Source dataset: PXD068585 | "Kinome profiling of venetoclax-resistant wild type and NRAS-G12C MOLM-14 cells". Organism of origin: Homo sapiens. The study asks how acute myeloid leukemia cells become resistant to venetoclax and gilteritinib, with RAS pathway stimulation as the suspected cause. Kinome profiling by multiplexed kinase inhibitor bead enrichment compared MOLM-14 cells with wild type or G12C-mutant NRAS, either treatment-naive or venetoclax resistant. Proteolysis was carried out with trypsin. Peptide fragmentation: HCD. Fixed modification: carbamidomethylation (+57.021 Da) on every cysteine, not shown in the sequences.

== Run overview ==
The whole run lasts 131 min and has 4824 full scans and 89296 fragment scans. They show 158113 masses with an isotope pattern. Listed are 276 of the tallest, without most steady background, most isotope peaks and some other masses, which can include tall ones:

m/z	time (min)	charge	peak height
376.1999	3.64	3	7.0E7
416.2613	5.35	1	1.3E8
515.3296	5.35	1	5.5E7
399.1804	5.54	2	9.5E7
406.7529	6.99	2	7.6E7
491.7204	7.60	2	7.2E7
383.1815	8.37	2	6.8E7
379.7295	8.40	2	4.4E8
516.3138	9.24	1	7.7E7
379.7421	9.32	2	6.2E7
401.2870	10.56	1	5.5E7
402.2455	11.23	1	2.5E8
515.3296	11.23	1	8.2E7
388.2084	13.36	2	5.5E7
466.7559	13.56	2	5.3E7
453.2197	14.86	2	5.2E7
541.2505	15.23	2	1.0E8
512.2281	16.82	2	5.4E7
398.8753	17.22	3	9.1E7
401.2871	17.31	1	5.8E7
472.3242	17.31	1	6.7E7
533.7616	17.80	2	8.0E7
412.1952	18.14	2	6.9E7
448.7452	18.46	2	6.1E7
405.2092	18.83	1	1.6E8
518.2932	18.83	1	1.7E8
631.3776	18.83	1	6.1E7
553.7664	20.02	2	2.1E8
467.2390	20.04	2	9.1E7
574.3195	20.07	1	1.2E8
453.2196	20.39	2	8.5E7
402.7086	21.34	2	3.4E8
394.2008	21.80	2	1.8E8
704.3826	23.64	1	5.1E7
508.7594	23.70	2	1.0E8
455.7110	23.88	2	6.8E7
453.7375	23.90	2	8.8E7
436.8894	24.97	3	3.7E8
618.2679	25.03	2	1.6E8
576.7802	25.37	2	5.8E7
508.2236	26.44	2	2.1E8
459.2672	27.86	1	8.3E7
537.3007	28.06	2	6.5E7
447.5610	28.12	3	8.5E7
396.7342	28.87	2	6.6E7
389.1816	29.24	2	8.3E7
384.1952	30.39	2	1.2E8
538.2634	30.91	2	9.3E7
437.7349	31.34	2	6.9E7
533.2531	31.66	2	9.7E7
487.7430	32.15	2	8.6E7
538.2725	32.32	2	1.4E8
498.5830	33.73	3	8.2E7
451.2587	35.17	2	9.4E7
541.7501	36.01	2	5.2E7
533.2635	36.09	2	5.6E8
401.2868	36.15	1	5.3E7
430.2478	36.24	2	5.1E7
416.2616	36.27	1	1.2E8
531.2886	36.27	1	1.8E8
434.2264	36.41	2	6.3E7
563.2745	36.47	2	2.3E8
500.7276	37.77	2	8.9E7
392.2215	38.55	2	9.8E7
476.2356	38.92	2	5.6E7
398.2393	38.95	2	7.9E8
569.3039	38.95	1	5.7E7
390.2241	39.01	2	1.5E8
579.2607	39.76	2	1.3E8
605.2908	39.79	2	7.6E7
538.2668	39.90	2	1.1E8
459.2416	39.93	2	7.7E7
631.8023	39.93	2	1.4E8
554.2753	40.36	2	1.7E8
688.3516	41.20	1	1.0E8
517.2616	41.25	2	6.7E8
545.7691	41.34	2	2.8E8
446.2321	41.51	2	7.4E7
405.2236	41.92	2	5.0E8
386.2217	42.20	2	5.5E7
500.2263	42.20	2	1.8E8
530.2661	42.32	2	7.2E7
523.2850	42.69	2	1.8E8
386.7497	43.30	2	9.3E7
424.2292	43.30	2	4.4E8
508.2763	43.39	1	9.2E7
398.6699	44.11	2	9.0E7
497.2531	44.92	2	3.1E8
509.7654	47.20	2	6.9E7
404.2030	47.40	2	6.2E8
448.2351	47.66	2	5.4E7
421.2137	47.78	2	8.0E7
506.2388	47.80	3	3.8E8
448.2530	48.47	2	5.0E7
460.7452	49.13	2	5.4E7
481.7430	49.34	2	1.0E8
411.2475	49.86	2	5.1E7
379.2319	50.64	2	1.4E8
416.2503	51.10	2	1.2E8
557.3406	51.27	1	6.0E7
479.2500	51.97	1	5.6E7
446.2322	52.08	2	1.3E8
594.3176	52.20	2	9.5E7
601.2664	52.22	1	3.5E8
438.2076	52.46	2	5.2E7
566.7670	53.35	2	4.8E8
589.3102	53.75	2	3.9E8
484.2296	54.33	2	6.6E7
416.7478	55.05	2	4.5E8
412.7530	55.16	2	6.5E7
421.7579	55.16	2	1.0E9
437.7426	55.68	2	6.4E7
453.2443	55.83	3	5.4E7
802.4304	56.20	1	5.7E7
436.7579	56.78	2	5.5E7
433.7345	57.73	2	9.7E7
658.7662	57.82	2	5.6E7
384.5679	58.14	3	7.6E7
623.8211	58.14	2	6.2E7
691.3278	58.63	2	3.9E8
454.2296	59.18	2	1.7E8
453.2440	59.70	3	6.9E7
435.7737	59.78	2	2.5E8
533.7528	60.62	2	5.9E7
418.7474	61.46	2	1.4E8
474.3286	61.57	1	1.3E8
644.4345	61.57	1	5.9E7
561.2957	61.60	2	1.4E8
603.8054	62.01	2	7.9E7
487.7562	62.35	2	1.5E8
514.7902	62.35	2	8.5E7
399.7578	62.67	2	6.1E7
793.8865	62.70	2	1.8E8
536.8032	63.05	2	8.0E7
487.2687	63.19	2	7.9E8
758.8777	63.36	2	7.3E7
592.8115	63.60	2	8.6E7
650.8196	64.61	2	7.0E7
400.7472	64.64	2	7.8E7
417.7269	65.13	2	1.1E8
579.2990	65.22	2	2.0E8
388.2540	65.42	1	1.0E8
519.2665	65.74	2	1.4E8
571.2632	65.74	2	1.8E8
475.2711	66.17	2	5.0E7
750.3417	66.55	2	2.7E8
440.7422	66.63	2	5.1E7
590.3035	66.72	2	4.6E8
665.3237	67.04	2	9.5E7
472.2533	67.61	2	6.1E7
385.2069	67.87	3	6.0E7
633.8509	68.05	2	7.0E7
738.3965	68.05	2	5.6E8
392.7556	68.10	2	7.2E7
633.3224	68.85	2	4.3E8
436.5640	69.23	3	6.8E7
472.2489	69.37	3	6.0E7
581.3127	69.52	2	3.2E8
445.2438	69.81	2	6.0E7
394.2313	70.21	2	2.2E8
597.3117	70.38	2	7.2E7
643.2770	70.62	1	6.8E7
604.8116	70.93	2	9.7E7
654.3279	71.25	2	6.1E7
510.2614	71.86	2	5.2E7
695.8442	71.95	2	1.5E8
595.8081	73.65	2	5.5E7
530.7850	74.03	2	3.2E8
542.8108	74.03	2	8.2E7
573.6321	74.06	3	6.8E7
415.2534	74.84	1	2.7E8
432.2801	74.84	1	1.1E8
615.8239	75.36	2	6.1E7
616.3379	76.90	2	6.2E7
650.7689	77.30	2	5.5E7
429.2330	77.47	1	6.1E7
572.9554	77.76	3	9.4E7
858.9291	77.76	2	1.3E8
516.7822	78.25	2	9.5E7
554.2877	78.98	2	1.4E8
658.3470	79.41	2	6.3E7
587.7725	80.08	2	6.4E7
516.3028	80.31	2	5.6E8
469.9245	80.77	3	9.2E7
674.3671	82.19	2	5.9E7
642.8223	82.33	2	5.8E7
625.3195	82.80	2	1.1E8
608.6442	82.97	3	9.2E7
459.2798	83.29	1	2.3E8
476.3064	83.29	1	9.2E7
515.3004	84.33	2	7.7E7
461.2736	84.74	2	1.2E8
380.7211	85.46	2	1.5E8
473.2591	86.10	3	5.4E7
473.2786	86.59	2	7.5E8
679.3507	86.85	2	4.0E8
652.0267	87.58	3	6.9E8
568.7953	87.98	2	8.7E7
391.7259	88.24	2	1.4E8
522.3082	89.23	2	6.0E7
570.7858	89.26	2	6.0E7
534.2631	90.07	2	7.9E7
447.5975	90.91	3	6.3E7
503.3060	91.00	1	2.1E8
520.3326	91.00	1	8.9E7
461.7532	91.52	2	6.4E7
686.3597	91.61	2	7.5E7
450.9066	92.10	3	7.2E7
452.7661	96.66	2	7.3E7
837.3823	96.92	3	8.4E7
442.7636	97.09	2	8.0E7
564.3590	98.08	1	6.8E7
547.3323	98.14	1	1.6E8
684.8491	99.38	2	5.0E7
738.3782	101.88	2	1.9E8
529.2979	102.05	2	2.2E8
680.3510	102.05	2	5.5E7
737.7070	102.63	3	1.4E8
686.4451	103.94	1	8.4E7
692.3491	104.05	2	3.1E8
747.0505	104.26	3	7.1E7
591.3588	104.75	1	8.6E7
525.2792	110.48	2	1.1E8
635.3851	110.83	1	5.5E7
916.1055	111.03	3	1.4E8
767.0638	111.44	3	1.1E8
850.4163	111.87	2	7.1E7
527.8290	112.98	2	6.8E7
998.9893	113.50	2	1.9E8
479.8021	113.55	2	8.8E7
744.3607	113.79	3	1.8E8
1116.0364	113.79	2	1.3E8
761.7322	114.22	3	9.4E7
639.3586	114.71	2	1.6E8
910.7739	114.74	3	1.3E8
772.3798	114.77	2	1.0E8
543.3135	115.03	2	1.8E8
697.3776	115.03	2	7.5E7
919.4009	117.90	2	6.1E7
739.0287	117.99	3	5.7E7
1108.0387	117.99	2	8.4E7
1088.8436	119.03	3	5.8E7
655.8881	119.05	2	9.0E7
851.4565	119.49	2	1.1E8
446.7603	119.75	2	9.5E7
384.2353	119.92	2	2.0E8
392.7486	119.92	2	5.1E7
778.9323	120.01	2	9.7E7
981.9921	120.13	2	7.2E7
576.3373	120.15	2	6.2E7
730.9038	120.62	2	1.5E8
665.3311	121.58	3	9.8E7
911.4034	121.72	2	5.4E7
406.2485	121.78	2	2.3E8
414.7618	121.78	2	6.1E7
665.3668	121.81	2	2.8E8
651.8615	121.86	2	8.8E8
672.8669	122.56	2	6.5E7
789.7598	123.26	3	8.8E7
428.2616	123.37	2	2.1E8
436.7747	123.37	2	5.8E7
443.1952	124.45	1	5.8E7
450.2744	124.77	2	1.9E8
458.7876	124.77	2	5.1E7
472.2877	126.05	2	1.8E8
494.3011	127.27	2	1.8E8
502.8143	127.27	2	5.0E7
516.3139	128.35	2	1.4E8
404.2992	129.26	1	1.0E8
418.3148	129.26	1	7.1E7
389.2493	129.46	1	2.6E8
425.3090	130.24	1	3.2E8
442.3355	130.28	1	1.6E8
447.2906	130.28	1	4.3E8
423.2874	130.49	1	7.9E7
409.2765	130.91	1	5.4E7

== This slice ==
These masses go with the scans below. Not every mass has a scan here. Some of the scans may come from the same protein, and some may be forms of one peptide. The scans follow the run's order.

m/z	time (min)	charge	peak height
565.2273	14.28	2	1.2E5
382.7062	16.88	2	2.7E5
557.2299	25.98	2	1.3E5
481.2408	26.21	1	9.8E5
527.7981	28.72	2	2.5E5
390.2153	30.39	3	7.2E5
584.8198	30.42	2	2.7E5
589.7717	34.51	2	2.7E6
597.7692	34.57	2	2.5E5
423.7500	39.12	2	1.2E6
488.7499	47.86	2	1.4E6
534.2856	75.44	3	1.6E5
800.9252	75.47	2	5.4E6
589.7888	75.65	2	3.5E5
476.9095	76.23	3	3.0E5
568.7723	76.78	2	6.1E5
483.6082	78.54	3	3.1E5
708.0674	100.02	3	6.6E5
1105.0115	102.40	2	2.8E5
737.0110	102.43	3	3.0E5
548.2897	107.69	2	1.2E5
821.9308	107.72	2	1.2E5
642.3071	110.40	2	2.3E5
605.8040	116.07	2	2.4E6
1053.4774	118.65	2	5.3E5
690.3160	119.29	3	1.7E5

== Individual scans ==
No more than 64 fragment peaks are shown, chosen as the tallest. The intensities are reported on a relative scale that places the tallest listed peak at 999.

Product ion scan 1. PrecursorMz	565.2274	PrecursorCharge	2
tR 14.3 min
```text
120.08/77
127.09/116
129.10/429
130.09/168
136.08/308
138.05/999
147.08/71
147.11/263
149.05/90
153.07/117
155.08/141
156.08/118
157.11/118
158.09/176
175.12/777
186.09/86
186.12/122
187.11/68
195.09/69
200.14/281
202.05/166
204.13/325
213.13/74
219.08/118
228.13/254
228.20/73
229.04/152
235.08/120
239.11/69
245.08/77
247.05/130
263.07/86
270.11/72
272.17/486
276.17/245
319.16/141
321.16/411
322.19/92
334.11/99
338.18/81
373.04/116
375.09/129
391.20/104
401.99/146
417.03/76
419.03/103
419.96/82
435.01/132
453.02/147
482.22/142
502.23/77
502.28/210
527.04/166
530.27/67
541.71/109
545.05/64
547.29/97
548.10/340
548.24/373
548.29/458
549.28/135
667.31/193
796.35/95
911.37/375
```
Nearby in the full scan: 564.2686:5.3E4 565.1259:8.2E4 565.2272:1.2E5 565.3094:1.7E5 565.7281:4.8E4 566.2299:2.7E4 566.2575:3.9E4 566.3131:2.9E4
What it could be:
1. AM(+15.99)DEGQYDGK: 99%
Protein: Serine/threonine-protein kinase TAO3 (TAOK3, Q9H2K8) (or a close relative)
Ions assigned: 147.11 y1 +K, 204.13 y2 +G, 319.16 y3 +D, 482.22 y4 +Y, 667.31 y6 +GQ, 796.35 y7 +E, 911.37 y8 +D, 219.08 b2 +AM(+15.99), 334.11 b3 +D, 129.10 y1-H2O, 130.09 y1-NH3, 186.12 y2-H2O, 187.11 y2-NH3, 155.08 b2-CH4SO, 270.11 b3-CH4SO, 136.08 immonium Y

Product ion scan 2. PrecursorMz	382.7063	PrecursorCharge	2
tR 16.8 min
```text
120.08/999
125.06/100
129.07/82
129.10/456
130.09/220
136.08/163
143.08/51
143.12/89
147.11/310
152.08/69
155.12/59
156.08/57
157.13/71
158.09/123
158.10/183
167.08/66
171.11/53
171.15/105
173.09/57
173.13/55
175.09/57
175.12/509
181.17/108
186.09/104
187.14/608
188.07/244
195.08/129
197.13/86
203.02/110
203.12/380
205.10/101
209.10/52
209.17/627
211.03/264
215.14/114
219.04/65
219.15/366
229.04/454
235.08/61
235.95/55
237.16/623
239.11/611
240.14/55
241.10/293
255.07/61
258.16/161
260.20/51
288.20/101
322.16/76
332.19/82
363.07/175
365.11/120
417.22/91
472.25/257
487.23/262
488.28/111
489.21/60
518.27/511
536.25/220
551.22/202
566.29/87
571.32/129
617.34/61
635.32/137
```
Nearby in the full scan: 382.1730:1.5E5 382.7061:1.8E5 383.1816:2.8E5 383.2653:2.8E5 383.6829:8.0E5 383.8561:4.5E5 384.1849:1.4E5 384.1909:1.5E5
What it could be: not identified

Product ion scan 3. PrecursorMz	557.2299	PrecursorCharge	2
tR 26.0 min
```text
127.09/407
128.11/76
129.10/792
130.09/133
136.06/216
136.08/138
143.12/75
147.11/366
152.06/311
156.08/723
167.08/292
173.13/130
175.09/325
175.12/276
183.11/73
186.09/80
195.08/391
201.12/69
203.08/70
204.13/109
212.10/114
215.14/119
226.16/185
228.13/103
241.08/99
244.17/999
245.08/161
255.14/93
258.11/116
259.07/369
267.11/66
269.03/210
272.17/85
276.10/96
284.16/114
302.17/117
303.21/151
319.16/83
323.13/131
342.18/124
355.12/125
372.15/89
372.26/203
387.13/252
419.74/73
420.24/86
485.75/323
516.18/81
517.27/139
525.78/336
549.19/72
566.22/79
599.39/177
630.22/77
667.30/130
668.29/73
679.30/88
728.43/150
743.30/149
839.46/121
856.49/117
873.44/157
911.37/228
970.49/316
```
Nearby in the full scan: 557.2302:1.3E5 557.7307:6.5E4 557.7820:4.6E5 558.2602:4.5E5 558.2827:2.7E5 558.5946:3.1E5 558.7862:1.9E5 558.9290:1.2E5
Compared with scan 1, the neutral mass is about 15.99 Da lighter. Shared peaks include scan 1's y1, y2, y3, y6 and y8. Moved by the same mass: scan 1's b2 to 203.08.
What it could be:
1. AMDEGQYDGK: 80%
Protein: Serine/threonine-protein kinase TAO3 (TAOK3, Q9H2K8) (or a close relative), if the peptide is right
Ions assigned: 147.11 y1 +K, 204.13 y2 +G, 319.16 y3 +D, 667.30 y6 +GQY, 911.37 y8 +DE, 203.08 b2 +AM, 129.10 y1-H2O, 130.09 y1-NH3, 175.09 a2, 136.08 immonium Y

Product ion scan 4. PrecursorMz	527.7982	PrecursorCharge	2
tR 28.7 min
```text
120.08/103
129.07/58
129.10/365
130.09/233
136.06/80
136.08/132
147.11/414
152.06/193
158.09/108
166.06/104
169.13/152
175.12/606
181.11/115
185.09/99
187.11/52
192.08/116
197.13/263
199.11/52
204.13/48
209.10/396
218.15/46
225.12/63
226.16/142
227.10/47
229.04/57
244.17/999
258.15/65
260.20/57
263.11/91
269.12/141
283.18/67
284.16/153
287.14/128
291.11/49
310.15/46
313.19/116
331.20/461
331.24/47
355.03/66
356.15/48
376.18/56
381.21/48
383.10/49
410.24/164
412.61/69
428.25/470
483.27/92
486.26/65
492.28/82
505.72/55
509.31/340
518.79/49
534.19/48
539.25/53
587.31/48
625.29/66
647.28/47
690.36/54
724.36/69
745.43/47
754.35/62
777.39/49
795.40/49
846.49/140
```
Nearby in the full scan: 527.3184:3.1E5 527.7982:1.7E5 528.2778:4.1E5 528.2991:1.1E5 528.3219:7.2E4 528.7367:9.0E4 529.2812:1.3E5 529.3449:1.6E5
What it could be:
1. AHTSEVVAIK: 99%
Protein: Serine/threonine-protein kinase TAO3 (TAOK3, Q9H2K8)
Ions assigned: 147.11 y1 +K, 260.20 y2 +I, 331.24 y3 +A, 846.49 y8, 492.28 y9++ +H, 209.10 b2 +AH, 310.15 b3 +T, 625.29 b6 +SEV, 724.36 b7 +V, 795.40 b8 +A, 129.10 y1-H2O, 130.09 y1-NH3, 483.27 y9-H2O++, 777.39 b8-H2O, 181.11 a2, 518.79 precursor-H2O++

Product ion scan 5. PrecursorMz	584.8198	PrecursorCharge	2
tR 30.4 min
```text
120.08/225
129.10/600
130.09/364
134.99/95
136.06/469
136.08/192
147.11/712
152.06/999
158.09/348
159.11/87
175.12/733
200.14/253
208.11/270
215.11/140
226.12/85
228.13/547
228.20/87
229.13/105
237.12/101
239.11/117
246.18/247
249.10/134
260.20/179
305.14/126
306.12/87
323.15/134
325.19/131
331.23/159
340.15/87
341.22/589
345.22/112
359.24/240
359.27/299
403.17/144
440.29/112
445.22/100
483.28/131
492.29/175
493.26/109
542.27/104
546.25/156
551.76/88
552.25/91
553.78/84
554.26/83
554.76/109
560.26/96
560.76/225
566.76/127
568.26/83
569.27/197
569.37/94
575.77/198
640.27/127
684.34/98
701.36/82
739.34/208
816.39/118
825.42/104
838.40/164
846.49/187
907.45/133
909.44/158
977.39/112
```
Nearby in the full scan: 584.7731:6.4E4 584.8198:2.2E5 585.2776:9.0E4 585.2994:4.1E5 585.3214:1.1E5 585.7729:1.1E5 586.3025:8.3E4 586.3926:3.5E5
Against scan 4, this peptide measures about 114.04 Da heavier. The peaks in common include that scan's y1, y2, y3 and y8. Shifted by that mass: scan 4's b2 to 323.15 (b3 here), b6 to 739.34 (b7 here), b7 to 838.40 (b8 here), b8 to 909.44 (b9 here).
What it could be:
1. NAHTSEVVAIK: 99%
Protein: Serine/threonine-protein kinase TAO3 (TAOK3, Q9H2K8)
Ions assigned: 147.11 y1 +K, 260.20 y2 +I, 331.23 y3 +A, 846.49 y8, 323.15 b3 +NAH, 640.27 b6 +TSE, 739.34 b7 +V, 838.40 b8 +V, 909.44 b9 +A, 129.10 y1-H2O, 130.09 y1-NH3, 483.28 y9-H2O++, 305.14 b3-H2O, 306.12 b3-NH3, 158.09 a2

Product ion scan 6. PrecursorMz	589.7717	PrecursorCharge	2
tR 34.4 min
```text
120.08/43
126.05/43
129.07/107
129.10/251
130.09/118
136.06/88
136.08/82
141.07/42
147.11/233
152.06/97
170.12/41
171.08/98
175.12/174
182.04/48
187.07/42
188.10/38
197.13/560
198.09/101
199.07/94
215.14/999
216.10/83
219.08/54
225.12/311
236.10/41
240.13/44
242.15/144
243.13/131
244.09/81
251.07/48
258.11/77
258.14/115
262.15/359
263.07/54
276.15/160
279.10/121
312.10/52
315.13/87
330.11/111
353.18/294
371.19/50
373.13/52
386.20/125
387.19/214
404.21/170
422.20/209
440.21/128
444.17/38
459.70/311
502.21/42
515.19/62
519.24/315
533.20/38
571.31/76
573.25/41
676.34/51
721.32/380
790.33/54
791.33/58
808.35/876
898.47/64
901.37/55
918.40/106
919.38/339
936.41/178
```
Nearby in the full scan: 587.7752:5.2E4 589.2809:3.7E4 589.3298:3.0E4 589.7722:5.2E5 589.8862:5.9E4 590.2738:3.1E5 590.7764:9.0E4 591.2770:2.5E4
What it could be:
1. ELQSMADQEK: 99%
Protein: Pyrroline-5-carboxylate reductase 2 (PYCR2, Q96C36)
Ions assigned: 147.11 y1 +K, 276.15 y2 +E, 404.21 y3 +Q, 519.24 y4 +D, 721.32 y6 +MA, 808.35 y7 +S, 936.41 y8 +Q, 243.13 b2 +EL, 371.19 b3 +Q, 129.10 y1-H2O, 130.09 y1-NH3, 258.14 y2-H2O, 386.20 y3-H2O, 387.19 y3-NH3, 502.21 y4-NH3, 573.25 y5-NH3, 790.33 y7-H2O, 918.40 y8-H2O, 919.38 y8-NH3, 459.70 y8-H2O++, 225.12 b2-H2O, 353.18 b3-H2O, 440.21 b4-H2O, 215.14 a2, 187.07 internal AD, 188.10 internal QS-CO, 198.09 internal QS-H2O, 216.10 internal QS, 219.08 internal SM, 242.15 internal LQ, 244.09 internal DQ, 258.11 internal QE, 315.13 internal ADQ, 373.13 internal DQE, 444.17 internal ADQE

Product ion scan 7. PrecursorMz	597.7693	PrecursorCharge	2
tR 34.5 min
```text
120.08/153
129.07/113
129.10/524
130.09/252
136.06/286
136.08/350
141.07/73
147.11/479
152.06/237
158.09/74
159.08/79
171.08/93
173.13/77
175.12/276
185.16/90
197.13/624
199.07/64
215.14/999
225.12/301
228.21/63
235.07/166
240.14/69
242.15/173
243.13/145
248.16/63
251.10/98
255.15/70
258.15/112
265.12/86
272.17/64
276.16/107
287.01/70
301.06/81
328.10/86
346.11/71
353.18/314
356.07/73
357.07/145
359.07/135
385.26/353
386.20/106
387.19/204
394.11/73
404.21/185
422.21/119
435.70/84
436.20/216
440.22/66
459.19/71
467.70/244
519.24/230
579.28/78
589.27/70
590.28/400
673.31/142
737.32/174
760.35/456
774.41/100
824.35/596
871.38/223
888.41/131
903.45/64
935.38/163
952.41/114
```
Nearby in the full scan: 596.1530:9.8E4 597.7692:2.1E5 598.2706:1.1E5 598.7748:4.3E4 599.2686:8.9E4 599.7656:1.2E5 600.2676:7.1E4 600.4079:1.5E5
Compared with scan 6, the neutral mass is about 16.00 Da heavier. The peaks in common include that scan's b2, y1, y2, y3 and y4. Shifted by that mass: that scan's y6 to 737.32, y7 to 824.35, y8 to 952.41.
What it could be:
1. ELQSM(+15.99)ADQEK: 99%
Protein: Pyrroline-5-carboxylate reductase 2 (PYCR2, Q96C36)
Ions assigned: 147.11 y1 +K, 276.16 y2 +E, 404.21 y3 +Q, 519.24 y4 +D, 590.28 y5 +A, 737.32 y6 +M(+15.99), 824.35 y7 +S, 952.41 y8 +Q, 243.13 b2 +EL, 129.10 y1-H2O, 130.09 y1-NH3, 258.15 y2-H2O, 386.20 y3-H2O, 387.19 y3-NH3, 673.31 y6-CH4SO, 760.35 y7-CH4SO, 888.41 y8-CH4SO, 935.38 y8-NH3, 467.70 y8-H2O++, 225.12 b2-H2O, 353.18 b3-H2O, 440.22 b4-H2O, 215.14 a2, 235.07 internal SM(+15.99), 242.15 internal LQ

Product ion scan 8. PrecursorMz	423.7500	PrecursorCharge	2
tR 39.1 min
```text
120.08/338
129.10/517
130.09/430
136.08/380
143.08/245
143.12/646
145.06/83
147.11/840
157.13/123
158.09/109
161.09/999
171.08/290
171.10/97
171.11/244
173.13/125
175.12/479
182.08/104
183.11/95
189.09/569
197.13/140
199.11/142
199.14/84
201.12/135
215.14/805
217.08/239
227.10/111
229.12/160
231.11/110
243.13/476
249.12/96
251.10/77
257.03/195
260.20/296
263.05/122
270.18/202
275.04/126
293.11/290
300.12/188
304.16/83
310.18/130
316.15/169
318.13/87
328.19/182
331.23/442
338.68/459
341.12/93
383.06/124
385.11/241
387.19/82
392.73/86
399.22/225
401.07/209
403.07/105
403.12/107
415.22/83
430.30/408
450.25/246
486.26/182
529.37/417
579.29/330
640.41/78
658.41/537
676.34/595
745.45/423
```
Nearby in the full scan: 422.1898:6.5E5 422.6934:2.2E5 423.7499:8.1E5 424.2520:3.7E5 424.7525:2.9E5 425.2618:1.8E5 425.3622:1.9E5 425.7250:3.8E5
Relative to scan 4, this peptide measures about 208.10 Da lighter. Recurring here: scan 4's y1, y2 and y3.
What it could be:
1. TSEVVAIK: 99%
Protein: Serine/threonine-protein kinase TAO3 (TAOK3, Q9H2K8)
Ions assigned: 147.11 y1 +K, 260.20 y2 +I, 331.23 y3 +A, 430.30 y4 +V, 529.37 y5 +V, 658.41 y6 +E, 745.45 y7 +S, 189.09 b2 +TS, 318.13 b3 +E, 129.10 y1-H2O, 130.09 y1-NH3, 640.41 y6-H2O, 171.08 b2-H2O, 300.12 b3-H2O, 161.09 a2, 270.18 internal VVA, 310.18 internal EVV-H2O, 316.15 internal SEV, 328.19 internal EVV, 399.22 internal EVVA, 415.22 internal SEVV

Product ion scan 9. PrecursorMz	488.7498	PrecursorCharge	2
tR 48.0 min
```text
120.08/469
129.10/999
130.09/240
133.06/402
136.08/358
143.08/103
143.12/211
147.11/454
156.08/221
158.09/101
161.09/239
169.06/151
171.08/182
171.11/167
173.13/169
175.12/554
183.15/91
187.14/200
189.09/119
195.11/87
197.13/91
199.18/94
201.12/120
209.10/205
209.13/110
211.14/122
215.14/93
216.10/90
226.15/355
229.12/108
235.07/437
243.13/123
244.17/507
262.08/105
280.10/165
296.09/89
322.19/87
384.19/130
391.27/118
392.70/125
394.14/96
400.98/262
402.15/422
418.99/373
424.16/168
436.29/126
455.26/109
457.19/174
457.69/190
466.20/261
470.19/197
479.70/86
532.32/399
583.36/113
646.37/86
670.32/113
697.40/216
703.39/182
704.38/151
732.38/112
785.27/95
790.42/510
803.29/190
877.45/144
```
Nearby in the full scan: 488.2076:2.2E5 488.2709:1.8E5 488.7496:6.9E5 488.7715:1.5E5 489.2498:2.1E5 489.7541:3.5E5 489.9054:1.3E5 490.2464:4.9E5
What it could be:
1. KPPLFNM(+15.99)N: 75%
Protein: Serine/threonine-protein kinase TAO3 (TAOK3, Q9H2K8) (or a close relative), if the peptide is right
Ions assigned: 133.06 y1 +N, 280.10 y2 +M(+15.99), 394.14 y3 +N, 226.15 b2 +KP, 436.29 b4 +PL, 583.36 b5 +F, 697.40 b6 +N, 216.10 y2-CH4SO, 262.08 y2-H2O, 209.13 b2-NH3, 120.08 immonium F

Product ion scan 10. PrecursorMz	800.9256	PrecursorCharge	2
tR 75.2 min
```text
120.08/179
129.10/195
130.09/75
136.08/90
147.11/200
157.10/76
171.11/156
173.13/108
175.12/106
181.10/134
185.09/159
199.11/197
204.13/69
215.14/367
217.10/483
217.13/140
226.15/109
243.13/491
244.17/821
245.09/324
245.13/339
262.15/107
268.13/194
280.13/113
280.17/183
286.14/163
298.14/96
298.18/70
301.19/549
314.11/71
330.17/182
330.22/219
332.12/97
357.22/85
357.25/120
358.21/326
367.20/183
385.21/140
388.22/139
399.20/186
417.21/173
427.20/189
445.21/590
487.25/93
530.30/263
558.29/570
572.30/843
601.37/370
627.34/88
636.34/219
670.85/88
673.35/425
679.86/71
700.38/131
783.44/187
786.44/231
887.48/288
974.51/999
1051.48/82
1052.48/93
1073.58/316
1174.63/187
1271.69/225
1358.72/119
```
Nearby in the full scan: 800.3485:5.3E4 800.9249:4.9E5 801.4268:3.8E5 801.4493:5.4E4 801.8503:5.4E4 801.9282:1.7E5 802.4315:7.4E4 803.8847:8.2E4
What it could be:
1. LESPTVSTLTPSSPGK: 99%
Protein: Pyrroline-5-carboxylate reductase 2 (PYCR2, Q96C36)
Ions assigned: 147.11 y1 +K, 204.13 y2 +G, 301.19 y3 +P, 388.22 y4 +S, 572.30 y6 +PS, 673.35 y7 +T, 786.44 y8 +L, 887.48 y9 +T, 974.51 y10 +S, 1073.58 y11 +V, 1174.63 y12 +T, 1271.69 y13 +P, 636.34 y13++, 1358.72 y14 +S, 679.86 y14++, 243.13 b2 +LE, 330.17 b3 +S, 627.34 b6 +PTV, 129.10 y1-H2O, 130.09 y1-NH3, 385.21 y8-NH3++, 670.85 y14-H2O++, 215.14 a2, 157.10 internal SP-CO, 171.11 internal PT-CO, 181.10 internal PT-H2O, 185.09 internal SP, 199.11 internal PT, 268.13 internal SPT-H2O, 280.17 internal PTV-H2O, 286.14 internal SPT, 298.18 internal PTV

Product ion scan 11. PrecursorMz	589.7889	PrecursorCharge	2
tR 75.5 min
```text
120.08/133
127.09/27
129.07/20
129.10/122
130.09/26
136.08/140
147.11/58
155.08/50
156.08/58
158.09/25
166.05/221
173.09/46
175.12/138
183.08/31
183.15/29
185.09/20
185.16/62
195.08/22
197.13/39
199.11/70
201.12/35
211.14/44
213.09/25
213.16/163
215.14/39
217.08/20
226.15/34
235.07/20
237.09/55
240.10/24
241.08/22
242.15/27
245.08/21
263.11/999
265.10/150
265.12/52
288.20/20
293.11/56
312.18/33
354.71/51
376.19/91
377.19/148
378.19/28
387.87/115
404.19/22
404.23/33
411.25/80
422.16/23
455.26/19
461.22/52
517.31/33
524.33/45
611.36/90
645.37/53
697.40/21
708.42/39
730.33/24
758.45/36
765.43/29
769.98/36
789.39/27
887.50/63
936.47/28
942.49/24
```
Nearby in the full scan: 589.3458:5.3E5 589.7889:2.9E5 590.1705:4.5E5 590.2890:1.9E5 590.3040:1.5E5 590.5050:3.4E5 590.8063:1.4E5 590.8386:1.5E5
What it could be:
1. KPPLFNMNAM(+15.99): 55%
Protein: Serine/threonine-protein kinase TAO3 (TAOK3, Q9H2K8) (or a close relative), if the peptide is right
Ions assigned: 166.05 y1 +M(+15.99), 237.09 y2 +A, 226.15 b2 +KP, 697.40 b6, 942.49 b8 +MN, 173.09 y2-CH4SO, 120.08 immonium F

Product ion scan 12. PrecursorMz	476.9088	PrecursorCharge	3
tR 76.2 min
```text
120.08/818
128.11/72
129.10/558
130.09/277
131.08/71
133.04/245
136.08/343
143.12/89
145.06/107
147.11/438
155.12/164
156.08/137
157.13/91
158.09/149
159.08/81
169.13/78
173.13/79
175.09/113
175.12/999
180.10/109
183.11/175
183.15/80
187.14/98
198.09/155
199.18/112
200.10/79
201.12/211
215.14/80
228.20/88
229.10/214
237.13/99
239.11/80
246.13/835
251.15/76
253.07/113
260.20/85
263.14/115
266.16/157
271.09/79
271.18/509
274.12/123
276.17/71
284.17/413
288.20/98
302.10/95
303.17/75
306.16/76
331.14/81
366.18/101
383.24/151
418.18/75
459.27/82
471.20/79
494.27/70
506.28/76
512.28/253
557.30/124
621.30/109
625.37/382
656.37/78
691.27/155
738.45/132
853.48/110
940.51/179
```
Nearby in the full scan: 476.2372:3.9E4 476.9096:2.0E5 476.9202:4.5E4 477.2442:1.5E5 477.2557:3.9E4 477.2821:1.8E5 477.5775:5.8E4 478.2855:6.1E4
What it could be:
1. CLGSASDLLEVHK: 99%
Protein: Serine/threonine-protein kinase TAO3 (TAOK3, Q9H2K8) (or a close relative)
Ions assigned: 147.11 y1 +K, 284.17 y2 +H, 383.24 y3 +V, 512.28 y4 +E, 625.37 y5 +L, 738.45 y6 +L, 853.48 y7 +D, 940.51 y8 +S, 506.28 y9++ +A, 274.12 b2 +CL, 331.14 b3 +G, 418.18 b4 +S, 691.27 b7 +ASD, 129.10 y1-H2O, 130.09 y1-NH3, 266.16 y2-H2O, 494.27 y4-H2O, 471.20 b5-H2O, 133.04 a1, 246.13 a2, 366.18 internal EVH

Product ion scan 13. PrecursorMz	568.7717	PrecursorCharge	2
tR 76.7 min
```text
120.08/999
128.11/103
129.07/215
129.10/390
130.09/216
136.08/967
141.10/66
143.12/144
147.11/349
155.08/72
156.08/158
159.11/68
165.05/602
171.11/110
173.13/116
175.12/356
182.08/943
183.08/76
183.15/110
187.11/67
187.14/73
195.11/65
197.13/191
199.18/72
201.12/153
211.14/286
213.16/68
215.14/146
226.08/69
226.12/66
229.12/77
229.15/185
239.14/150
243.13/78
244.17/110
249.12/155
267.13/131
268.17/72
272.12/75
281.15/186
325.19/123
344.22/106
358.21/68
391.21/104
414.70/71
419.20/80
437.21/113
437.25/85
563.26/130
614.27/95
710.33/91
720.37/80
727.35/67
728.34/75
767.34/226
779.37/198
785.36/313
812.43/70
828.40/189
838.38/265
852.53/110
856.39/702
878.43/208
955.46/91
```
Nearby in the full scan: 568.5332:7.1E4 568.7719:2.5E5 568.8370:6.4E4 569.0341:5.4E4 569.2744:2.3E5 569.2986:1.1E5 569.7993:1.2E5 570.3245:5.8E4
What it could be:
1. EIGHGSFGAVY: 99%
Protein: Serine/threonine-protein kinase TAO3 (TAOK3, Q9H2K8) (or a close relative)
Ions assigned: 182.08 y1 +Y, 281.15 y2 +V, 419.20 y8++, 243.13 b2 +EI, 437.21 b4 +GH, 728.34 b7 +GSF, 785.36 b8 +G, 856.39 b9 +A, 955.46 b10 +V, 563.26 b6-H2O, 710.33 b7-H2O, 767.34 b8-H2O, 838.38 b9-H2O, 215.14 a2, 828.40 a9, 129.07 internal GA, 143.12 internal IG-CO, 171.11 internal IG, 120.08 immonium F, 136.08 immonium Y

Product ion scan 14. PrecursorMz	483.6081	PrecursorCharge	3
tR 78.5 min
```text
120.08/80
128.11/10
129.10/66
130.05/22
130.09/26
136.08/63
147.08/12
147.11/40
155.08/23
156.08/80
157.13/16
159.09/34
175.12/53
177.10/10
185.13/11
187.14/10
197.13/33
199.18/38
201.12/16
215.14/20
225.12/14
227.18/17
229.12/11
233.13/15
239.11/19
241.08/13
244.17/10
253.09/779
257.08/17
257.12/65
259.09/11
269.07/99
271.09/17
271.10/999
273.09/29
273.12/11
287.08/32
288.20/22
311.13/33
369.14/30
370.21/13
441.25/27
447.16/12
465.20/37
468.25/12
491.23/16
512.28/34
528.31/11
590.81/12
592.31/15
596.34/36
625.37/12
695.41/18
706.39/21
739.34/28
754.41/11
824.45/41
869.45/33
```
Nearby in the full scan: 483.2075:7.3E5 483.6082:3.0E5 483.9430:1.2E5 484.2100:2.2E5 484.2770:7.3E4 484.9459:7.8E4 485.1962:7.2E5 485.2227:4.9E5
What it could be:
1. KPLQEVEIAAITH: 90%
Protein: Serine/threonine-protein kinase TAO3 (TAOK3, Q9H2K8) (or a close relative)
Ions assigned: 156.08 y1 +H, 257.12 y2 +T, 370.21 y3 +I, 441.25 y4 +A, 512.28 y5 +A, 625.37 y6 +I, 754.41 y7 +E, 596.34 b5, 695.41 b6 +V, 824.45 b7 +E, 239.11 y2-H2O

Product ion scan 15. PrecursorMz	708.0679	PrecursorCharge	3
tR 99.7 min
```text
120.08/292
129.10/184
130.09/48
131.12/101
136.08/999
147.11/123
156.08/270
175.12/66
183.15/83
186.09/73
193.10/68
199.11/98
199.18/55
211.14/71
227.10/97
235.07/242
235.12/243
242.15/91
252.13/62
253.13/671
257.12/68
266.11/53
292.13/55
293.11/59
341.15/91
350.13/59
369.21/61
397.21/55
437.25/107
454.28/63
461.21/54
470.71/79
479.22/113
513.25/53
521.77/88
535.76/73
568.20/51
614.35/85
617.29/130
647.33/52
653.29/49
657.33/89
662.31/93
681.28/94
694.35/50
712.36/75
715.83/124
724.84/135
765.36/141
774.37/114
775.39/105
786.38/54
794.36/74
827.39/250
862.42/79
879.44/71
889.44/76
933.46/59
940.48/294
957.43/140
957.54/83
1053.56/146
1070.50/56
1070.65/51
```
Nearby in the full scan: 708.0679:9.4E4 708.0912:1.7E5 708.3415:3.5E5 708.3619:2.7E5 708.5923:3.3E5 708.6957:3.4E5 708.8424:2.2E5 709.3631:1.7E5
What it could be: unknown

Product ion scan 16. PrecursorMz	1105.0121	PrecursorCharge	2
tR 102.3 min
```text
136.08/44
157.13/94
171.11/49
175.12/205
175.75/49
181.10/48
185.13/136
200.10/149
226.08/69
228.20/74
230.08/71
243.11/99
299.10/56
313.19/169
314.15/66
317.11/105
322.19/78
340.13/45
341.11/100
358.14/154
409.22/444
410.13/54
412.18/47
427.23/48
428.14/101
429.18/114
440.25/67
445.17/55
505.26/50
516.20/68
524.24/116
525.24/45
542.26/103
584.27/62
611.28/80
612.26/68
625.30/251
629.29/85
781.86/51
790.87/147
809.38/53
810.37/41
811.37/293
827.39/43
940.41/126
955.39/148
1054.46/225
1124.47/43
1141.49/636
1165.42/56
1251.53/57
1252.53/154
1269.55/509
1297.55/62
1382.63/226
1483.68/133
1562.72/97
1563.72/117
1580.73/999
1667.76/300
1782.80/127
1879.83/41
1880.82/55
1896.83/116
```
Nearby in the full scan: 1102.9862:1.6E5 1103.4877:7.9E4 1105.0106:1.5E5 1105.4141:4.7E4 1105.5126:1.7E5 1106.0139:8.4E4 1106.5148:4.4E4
What it could be:
1. IAQNDSPTLQSNEWTDSFR: 99%
Protein: Serine/threonine-protein kinase TAO3 (TAOK3, Q9H2K8)
Ions assigned: 175.12 y1 +R, 322.19 y2 +F, 409.22 y3 +S, 524.24 y4 +D, 625.30 y5 +T, 811.37 y6 +W, 940.41 y7 +E, 1054.46 y8 +N, 1141.49 y9 +S, 1269.55 y10 +Q, 1382.63 y11 +L, 1483.68 y12 +T, 1580.73 y13 +P, 790.87 y13++, 1667.76 y14 +S, 1782.80 y15 +D, 1896.83 y16 +N, 185.13 b2 +IA, 313.19 b3 +Q, 427.23 b4 +N, 542.26 b5 +D, 629.29 b6 +S, 827.39 b8 +PT, 1124.47 y9-NH3, 1251.53 y10-H2O, 1252.53 y10-NH3, 1562.72 y13-H2O, 781.86 y13-H2O++, 611.28 b6-H2O, 612.26 b6-NH3, 809.38 b8-H2O, 810.37 b8-NH3, 157.13 a2, 200.10 internal AQ, 230.08 internal ND, 243.11 internal QN, 299.10 internal NDS-H2O, 314.15 internal AQN, 317.11 internal NDS, 358.14 internal QND, 429.18 internal AQND, 440.25 internal PTLQ, 445.17 internal QNDS, 1563.72 y13-H2O isotope

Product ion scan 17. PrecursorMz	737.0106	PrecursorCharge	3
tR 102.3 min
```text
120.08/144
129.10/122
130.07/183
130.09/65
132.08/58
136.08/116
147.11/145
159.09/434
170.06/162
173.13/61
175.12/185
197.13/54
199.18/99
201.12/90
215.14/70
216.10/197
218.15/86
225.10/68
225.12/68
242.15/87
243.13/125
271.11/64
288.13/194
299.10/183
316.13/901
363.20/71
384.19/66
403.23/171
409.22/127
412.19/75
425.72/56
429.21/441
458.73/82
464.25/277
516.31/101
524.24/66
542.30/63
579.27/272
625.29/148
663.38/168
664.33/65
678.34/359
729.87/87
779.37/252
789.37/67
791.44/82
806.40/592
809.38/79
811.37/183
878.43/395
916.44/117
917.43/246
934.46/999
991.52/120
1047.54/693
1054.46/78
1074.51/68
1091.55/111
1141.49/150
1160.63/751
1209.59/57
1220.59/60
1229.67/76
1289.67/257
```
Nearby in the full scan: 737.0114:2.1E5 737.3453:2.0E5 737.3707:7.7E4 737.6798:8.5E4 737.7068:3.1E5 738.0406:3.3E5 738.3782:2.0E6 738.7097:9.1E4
Same neutral mass as scan 16, at another charge and at about the same time. Shared peaks include that scan's y1, y3, y4, y5, y6, y8 and y9.
What it could be:
1. IAQNDSPTLQSNEWTDSFR: 90%
Protein: Serine/threonine-protein kinase TAO3 (TAOK3, Q9H2K8)
Ions assigned: 175.12 y1 +R, 409.22 y3 +SF, 524.24 y4 +D, 625.29 y5 +T, 811.37 y6 +W, 1054.46 y8 +NE, 1141.49 y9 +S, 809.38 b8-H2O, 120.08 immonium F, 159.09 immonium W

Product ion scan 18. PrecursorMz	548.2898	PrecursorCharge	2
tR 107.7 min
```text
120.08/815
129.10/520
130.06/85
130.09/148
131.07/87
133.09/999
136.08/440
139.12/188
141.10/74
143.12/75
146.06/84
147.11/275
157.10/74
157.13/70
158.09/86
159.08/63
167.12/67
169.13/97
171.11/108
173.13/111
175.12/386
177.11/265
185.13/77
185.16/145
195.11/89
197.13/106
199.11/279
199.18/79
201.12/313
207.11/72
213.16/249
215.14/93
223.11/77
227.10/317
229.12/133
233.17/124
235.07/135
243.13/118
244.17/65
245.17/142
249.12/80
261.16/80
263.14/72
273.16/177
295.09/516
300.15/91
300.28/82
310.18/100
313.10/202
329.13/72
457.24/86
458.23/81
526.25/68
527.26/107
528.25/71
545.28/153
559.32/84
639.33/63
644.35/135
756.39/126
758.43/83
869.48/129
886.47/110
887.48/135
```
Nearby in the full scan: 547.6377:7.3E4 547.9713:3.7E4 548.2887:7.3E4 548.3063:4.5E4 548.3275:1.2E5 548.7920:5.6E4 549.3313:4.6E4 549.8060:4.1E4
What it could be:
1. PEIADLFYK: 99%
Protein: Serine/threonine-protein kinase TAO3 (TAOK3, Q9H2K8)
Ions assigned: 147.11 y1 +K, 310.18 y2 +Y, 457.24 y3 +F, 756.39 y6 +ADL, 869.48 y7 +I, 227.10 b2 +PE, 526.25 b5 +IAD, 639.33 b6 +L, 129.10 y1-H2O, 130.09 y1-NH3, 199.11 a2, 300.15 internal IAD, 120.08 immonium F, 136.08 immonium Y

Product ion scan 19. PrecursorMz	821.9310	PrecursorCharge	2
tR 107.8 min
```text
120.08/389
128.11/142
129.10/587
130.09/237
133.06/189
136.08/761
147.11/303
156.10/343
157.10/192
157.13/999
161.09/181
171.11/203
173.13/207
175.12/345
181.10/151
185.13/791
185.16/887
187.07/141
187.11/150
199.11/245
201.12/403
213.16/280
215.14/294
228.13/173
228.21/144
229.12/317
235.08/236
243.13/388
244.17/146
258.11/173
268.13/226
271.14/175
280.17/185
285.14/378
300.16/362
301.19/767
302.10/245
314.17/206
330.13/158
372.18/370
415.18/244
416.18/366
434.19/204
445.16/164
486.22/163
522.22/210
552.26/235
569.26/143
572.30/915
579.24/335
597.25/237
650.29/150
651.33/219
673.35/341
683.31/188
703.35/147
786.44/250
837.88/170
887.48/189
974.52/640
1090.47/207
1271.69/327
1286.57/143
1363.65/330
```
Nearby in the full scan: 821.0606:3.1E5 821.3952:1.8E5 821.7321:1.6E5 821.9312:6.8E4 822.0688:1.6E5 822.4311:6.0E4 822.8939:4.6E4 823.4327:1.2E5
Against scan 10, this peptide measures about 42.01 Da heavier. Recurring here: that scan's y1, y3, y6, y7, y8, y9, y10 and y13. Shifted by that mass: that scan's b2 to 285.14, b3 to 372.18.
What it could be:
1. (+42.01)-LESPTVSTLTPSSPGK: 90%
Protein: Pyrroline-5-carboxylate reductase 2 (PYCR2, Q96C36)
Ions assigned: 147.11 y1 +K, 301.19 y3 +PG, 572.30 y6 +PSS, 673.35 y7 +T, 786.44 y8 +L, 887.48 y9 +T, 974.52 y10 +S, 1271.69 y13 +PTV, 156.10 b1 +(+42.01)-L, 285.14 b2 +E, 372.18 b3 +S, 129.10 y1-H2O, 130.09 y1-NH3, 187.11 y2-NH3, 552.26 b5-H2O, 651.33 b6-H2O, 128.11 a1, 415.18 internal ESPT

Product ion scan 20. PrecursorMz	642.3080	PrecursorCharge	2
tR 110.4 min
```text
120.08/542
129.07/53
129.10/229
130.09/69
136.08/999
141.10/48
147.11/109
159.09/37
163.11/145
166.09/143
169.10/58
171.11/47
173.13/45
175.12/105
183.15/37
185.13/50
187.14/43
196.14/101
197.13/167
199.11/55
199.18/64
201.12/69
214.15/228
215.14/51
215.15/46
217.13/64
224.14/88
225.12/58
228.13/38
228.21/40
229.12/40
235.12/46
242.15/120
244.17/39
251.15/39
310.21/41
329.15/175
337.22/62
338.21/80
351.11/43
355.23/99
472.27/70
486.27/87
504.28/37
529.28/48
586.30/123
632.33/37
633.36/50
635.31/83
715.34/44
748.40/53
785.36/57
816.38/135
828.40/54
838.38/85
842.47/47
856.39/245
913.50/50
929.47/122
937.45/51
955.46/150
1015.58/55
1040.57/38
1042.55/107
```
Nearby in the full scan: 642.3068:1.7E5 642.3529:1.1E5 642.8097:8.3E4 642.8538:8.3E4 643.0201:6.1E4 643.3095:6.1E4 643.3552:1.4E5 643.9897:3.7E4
Relative to scan 13, the neutral mass is about 147.07 Da heavier. Shared peaks include that scan's b8, b9 and b10. Moved by the same mass: scan 13's y1 to 329.15 (y2 here).
What it could be:
1. EIGHGSFGAVYF: 70%
Protein: Serine/threonine-protein kinase TAO3 (TAOK3, Q9H2K8) (or a close relative), if the peptide is right
Ions assigned: 166.09 y1 +F, 329.15 y2 +Y, 785.36 b8, 856.39 b9 +A, 955.46 b10 +V, 225.12 b2-H2O, 838.38 b9-H2O, 937.45 b10-H2O, 215.14 a2, 828.40 a9, 228.13 internal GAV, 120.08 immonium F, 136.08 immonium Y

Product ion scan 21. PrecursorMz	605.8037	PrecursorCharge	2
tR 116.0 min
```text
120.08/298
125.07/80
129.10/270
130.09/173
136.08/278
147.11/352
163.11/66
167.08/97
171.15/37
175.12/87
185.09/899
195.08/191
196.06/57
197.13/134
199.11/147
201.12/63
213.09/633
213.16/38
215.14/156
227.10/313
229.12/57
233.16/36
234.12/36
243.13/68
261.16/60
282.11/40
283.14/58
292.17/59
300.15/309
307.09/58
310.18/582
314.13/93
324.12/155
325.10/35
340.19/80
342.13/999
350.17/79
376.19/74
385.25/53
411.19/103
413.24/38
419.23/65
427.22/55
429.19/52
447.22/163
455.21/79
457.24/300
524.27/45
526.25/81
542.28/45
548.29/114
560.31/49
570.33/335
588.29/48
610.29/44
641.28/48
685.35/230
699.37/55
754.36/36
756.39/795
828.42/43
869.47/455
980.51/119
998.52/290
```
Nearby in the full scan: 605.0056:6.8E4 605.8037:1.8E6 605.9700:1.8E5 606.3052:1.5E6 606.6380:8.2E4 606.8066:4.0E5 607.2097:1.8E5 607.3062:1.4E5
Relative to scan 18, this peptide measures about 115.03 Da heavier. Shared peaks include scan 18's y1, y2, y3, y6 and y7. Moved by the same mass: that scan's b2 to 342.13 (b3 here), b5 to 641.28 (b6 here), b6 to 754.36 (b7 here).
What it could be:
1. DPEIADLFYK: 99%
Protein: Serine/threonine-protein kinase TAO3 (TAOK3, Q9H2K8)
Ions assigned: 147.11 y1 +K, 310.18 y2 +Y, 457.24 y3 +F, 570.33 y4 +L, 685.35 y5 +D, 756.39 y6 +A, 869.47 y7 +I, 998.52 y8 +E, 548.29 y9++ +P, 213.09 b2 +DP, 342.13 b3 +E, 455.21 b4 +I, 526.25 b5 +A, 641.28 b6 +D, 754.36 b7 +L, 129.10 y1-H2O, 130.09 y1-NH3, 292.17 y2-H2O, 980.51 y8-H2O, 195.08 b2-H2O, 324.12 b3-H2O, 185.09 a2, 314.13 a3, 427.22 a4, 199.11 internal PE-CO, 201.12 internal DL-CO, 215.14 internal EI-CO, 227.10 internal PE, 229.12 internal DL, 233.16 internal LF-CO, 243.13 internal EI, 261.16 internal LF, 300.15 internal IAD, 340.19 internal PEI, 376.19 internal DLF, 413.24 internal IADL, 429.19 internal EIAD, 447.22 internal ADLF, 120.08 immonium F, 136.08 immonium Y

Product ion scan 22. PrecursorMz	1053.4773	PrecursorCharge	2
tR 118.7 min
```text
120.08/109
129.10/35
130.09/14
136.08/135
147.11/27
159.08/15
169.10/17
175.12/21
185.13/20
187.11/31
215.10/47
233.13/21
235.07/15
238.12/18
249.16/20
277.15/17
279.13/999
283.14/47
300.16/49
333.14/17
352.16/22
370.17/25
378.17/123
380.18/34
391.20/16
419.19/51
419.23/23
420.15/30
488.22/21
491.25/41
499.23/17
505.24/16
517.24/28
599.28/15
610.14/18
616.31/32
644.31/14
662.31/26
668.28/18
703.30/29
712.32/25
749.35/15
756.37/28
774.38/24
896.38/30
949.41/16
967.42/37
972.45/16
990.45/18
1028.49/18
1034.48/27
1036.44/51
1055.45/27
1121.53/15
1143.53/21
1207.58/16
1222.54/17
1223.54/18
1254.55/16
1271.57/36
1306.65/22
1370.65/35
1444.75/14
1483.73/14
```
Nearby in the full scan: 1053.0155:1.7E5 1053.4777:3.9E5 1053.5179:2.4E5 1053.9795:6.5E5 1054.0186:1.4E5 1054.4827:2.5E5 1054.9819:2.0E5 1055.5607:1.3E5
What it could be:
1. LADFGSASM(+15.99)ASPANSFVGTPY: 90%
Protein: Serine/threonine-protein kinase TAO3 (TAOK3, Q9H2K8) (or a close relative)
Ions assigned: 279.13 y2 +PY, 380.18 y3 +T, 185.13 b2 +LA, 300.16 b3 +D, 662.31 b7, 749.35 b8 +S, 896.38 b9 +M(+15.99), 967.42 b10 +A, 1222.54 b13 +SPA, 419.19 y4-H2O, 1121.53 y11-H2O, 644.31 b7-H2O, 949.41 b10-H2O, 990.45 b11-CH4SO, 1036.44 b11-H2O, 159.08 internal SA, 169.10 internal PA, 235.07 internal SM(+15.99), 283.14 internal PAN, 370.17 internal SPAN, 391.20 internal SFVG, 517.24 internal PANSF, 616.31 internal PANSFV, 120.08 immonium F, 136.08 immonium Y, 1223.54 b13 isotope

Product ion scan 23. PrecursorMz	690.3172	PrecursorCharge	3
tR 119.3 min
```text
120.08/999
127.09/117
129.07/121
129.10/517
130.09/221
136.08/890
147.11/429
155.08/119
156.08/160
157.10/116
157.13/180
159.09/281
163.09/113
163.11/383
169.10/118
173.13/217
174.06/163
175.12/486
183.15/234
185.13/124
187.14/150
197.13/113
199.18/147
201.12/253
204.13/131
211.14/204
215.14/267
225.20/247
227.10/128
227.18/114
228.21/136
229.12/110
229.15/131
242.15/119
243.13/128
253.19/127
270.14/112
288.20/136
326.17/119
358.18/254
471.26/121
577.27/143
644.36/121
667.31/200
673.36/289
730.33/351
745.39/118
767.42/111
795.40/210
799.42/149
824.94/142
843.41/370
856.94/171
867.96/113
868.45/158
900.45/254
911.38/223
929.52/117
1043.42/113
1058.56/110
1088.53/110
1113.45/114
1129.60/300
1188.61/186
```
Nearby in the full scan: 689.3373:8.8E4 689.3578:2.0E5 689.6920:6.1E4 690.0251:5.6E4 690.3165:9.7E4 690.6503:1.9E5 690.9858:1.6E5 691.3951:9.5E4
Against scan 1, this peptide measures about 939.49 Da heavier. Recurring here: scan 1's y1, y2, y6 and y8.
What it could be:
1. WM(+15.99)APEVILAMDEGQYDGK: 55%
2. W(+15.99)MAPEVILAMDEGQYDGK: 25%
Protein: Serine/threonine-protein kinase TAO3 (TAOK3, Q9H2K8) (or a close relative), if the peptide is right
Ions assigned (top candidate): 147.11 y1 +K, 204.13 y2 +G, 667.31 y6, 911.38 y8 +DE, 1113.45 y10 +AM, 730.33 b6, 843.41 b7 +I, 129.10 y1-H2O, 130.09 y1-NH3, 326.17 internal PEV, 136.08 immonium Y, 159.09 immonium W

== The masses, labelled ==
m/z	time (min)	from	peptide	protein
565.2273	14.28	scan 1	AM(+15.99)DEGQYDGK	TAOK3 (or a close relative)
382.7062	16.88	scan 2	unknown	-
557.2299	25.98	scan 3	AMDEGQYDGK (uncertain)	TAOK3 (or a close relative), if the peptide is right
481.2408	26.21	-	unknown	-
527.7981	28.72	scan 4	AHTSEVVAIK	TAOK3
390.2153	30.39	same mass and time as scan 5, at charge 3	NAHTSEVVAIK	TAOK3
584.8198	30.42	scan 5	NAHTSEVVAIK	TAOK3
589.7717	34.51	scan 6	ELQSMADQEK	PYCR2
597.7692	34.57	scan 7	ELQSM(+15.99)ADQEK	PYCR2
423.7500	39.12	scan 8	TSEVVAIK	TAOK3
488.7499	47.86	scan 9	KPPLFNM(+15.99)N (uncertain)	TAOK3 (or a close relative), if the peptide is right
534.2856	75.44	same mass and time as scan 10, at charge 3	LESPTVSTLTPSSPGK	PYCR2
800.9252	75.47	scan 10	LESPTVSTLTPSSPGK	PYCR2
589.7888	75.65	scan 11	KPPLFNMNAM(+15.99) (uncertain)	TAOK3 (or a close relative), if the peptide is right
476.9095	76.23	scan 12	CLGSASDLLEVHK	TAOK3 (or a close relative)
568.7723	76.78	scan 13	EIGHGSFGAVY	TAOK3 (or a close relative)
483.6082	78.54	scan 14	KPLQEVEIAAITH	TAOK3 (or a close relative)
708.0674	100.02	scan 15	unknown	-
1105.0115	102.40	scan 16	IAQNDSPTLQSNEWTDSFR	TAOK3
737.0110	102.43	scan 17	IAQNDSPTLQSNEWTDSFR	TAOK3
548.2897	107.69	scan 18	PEIADLFYK	TAOK3
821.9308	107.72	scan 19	(+42.01)-LESPTVSTLTPSSPGK	PYCR2
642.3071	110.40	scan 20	EIGHGSFGAVYF (uncertain)	TAOK3 (or a close relative), if the peptide is right
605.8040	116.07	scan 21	DPEIADLFYK	TAOK3
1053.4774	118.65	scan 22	LADFGSASM(+15.99)ASPANSFVGTPY	TAOK3 (or a close relative)
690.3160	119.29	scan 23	WM(+15.99)APEVILAMDEGQYDGK (uncertain)	TAOK3 (or a close relative), if the peptide is right

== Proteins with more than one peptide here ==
- Scans 1, 4, 5, 8, 12, 13, 14, 16, 17, 18, 21 and 22: 11 peptides of Serine/threonine-protein kinase TAO3 (TAOK3, Q9H2K8). These scans cover residues 8-17, 29-39, 43-53, 104-129, 163-183, 192-201 and 233-251 of its 898 residues. 5 of the peptides could also come from a close relative. Scans 3, 9, 11, 20 and 23 may belong here too.
- Scans 6, 7, 10 and 19: 2 peptides of Pyrroline-5-carboxylate reductase 2 (PYCR2, Q96C36). These scans cover residues 267-276 and 292-307 of its 320 residues.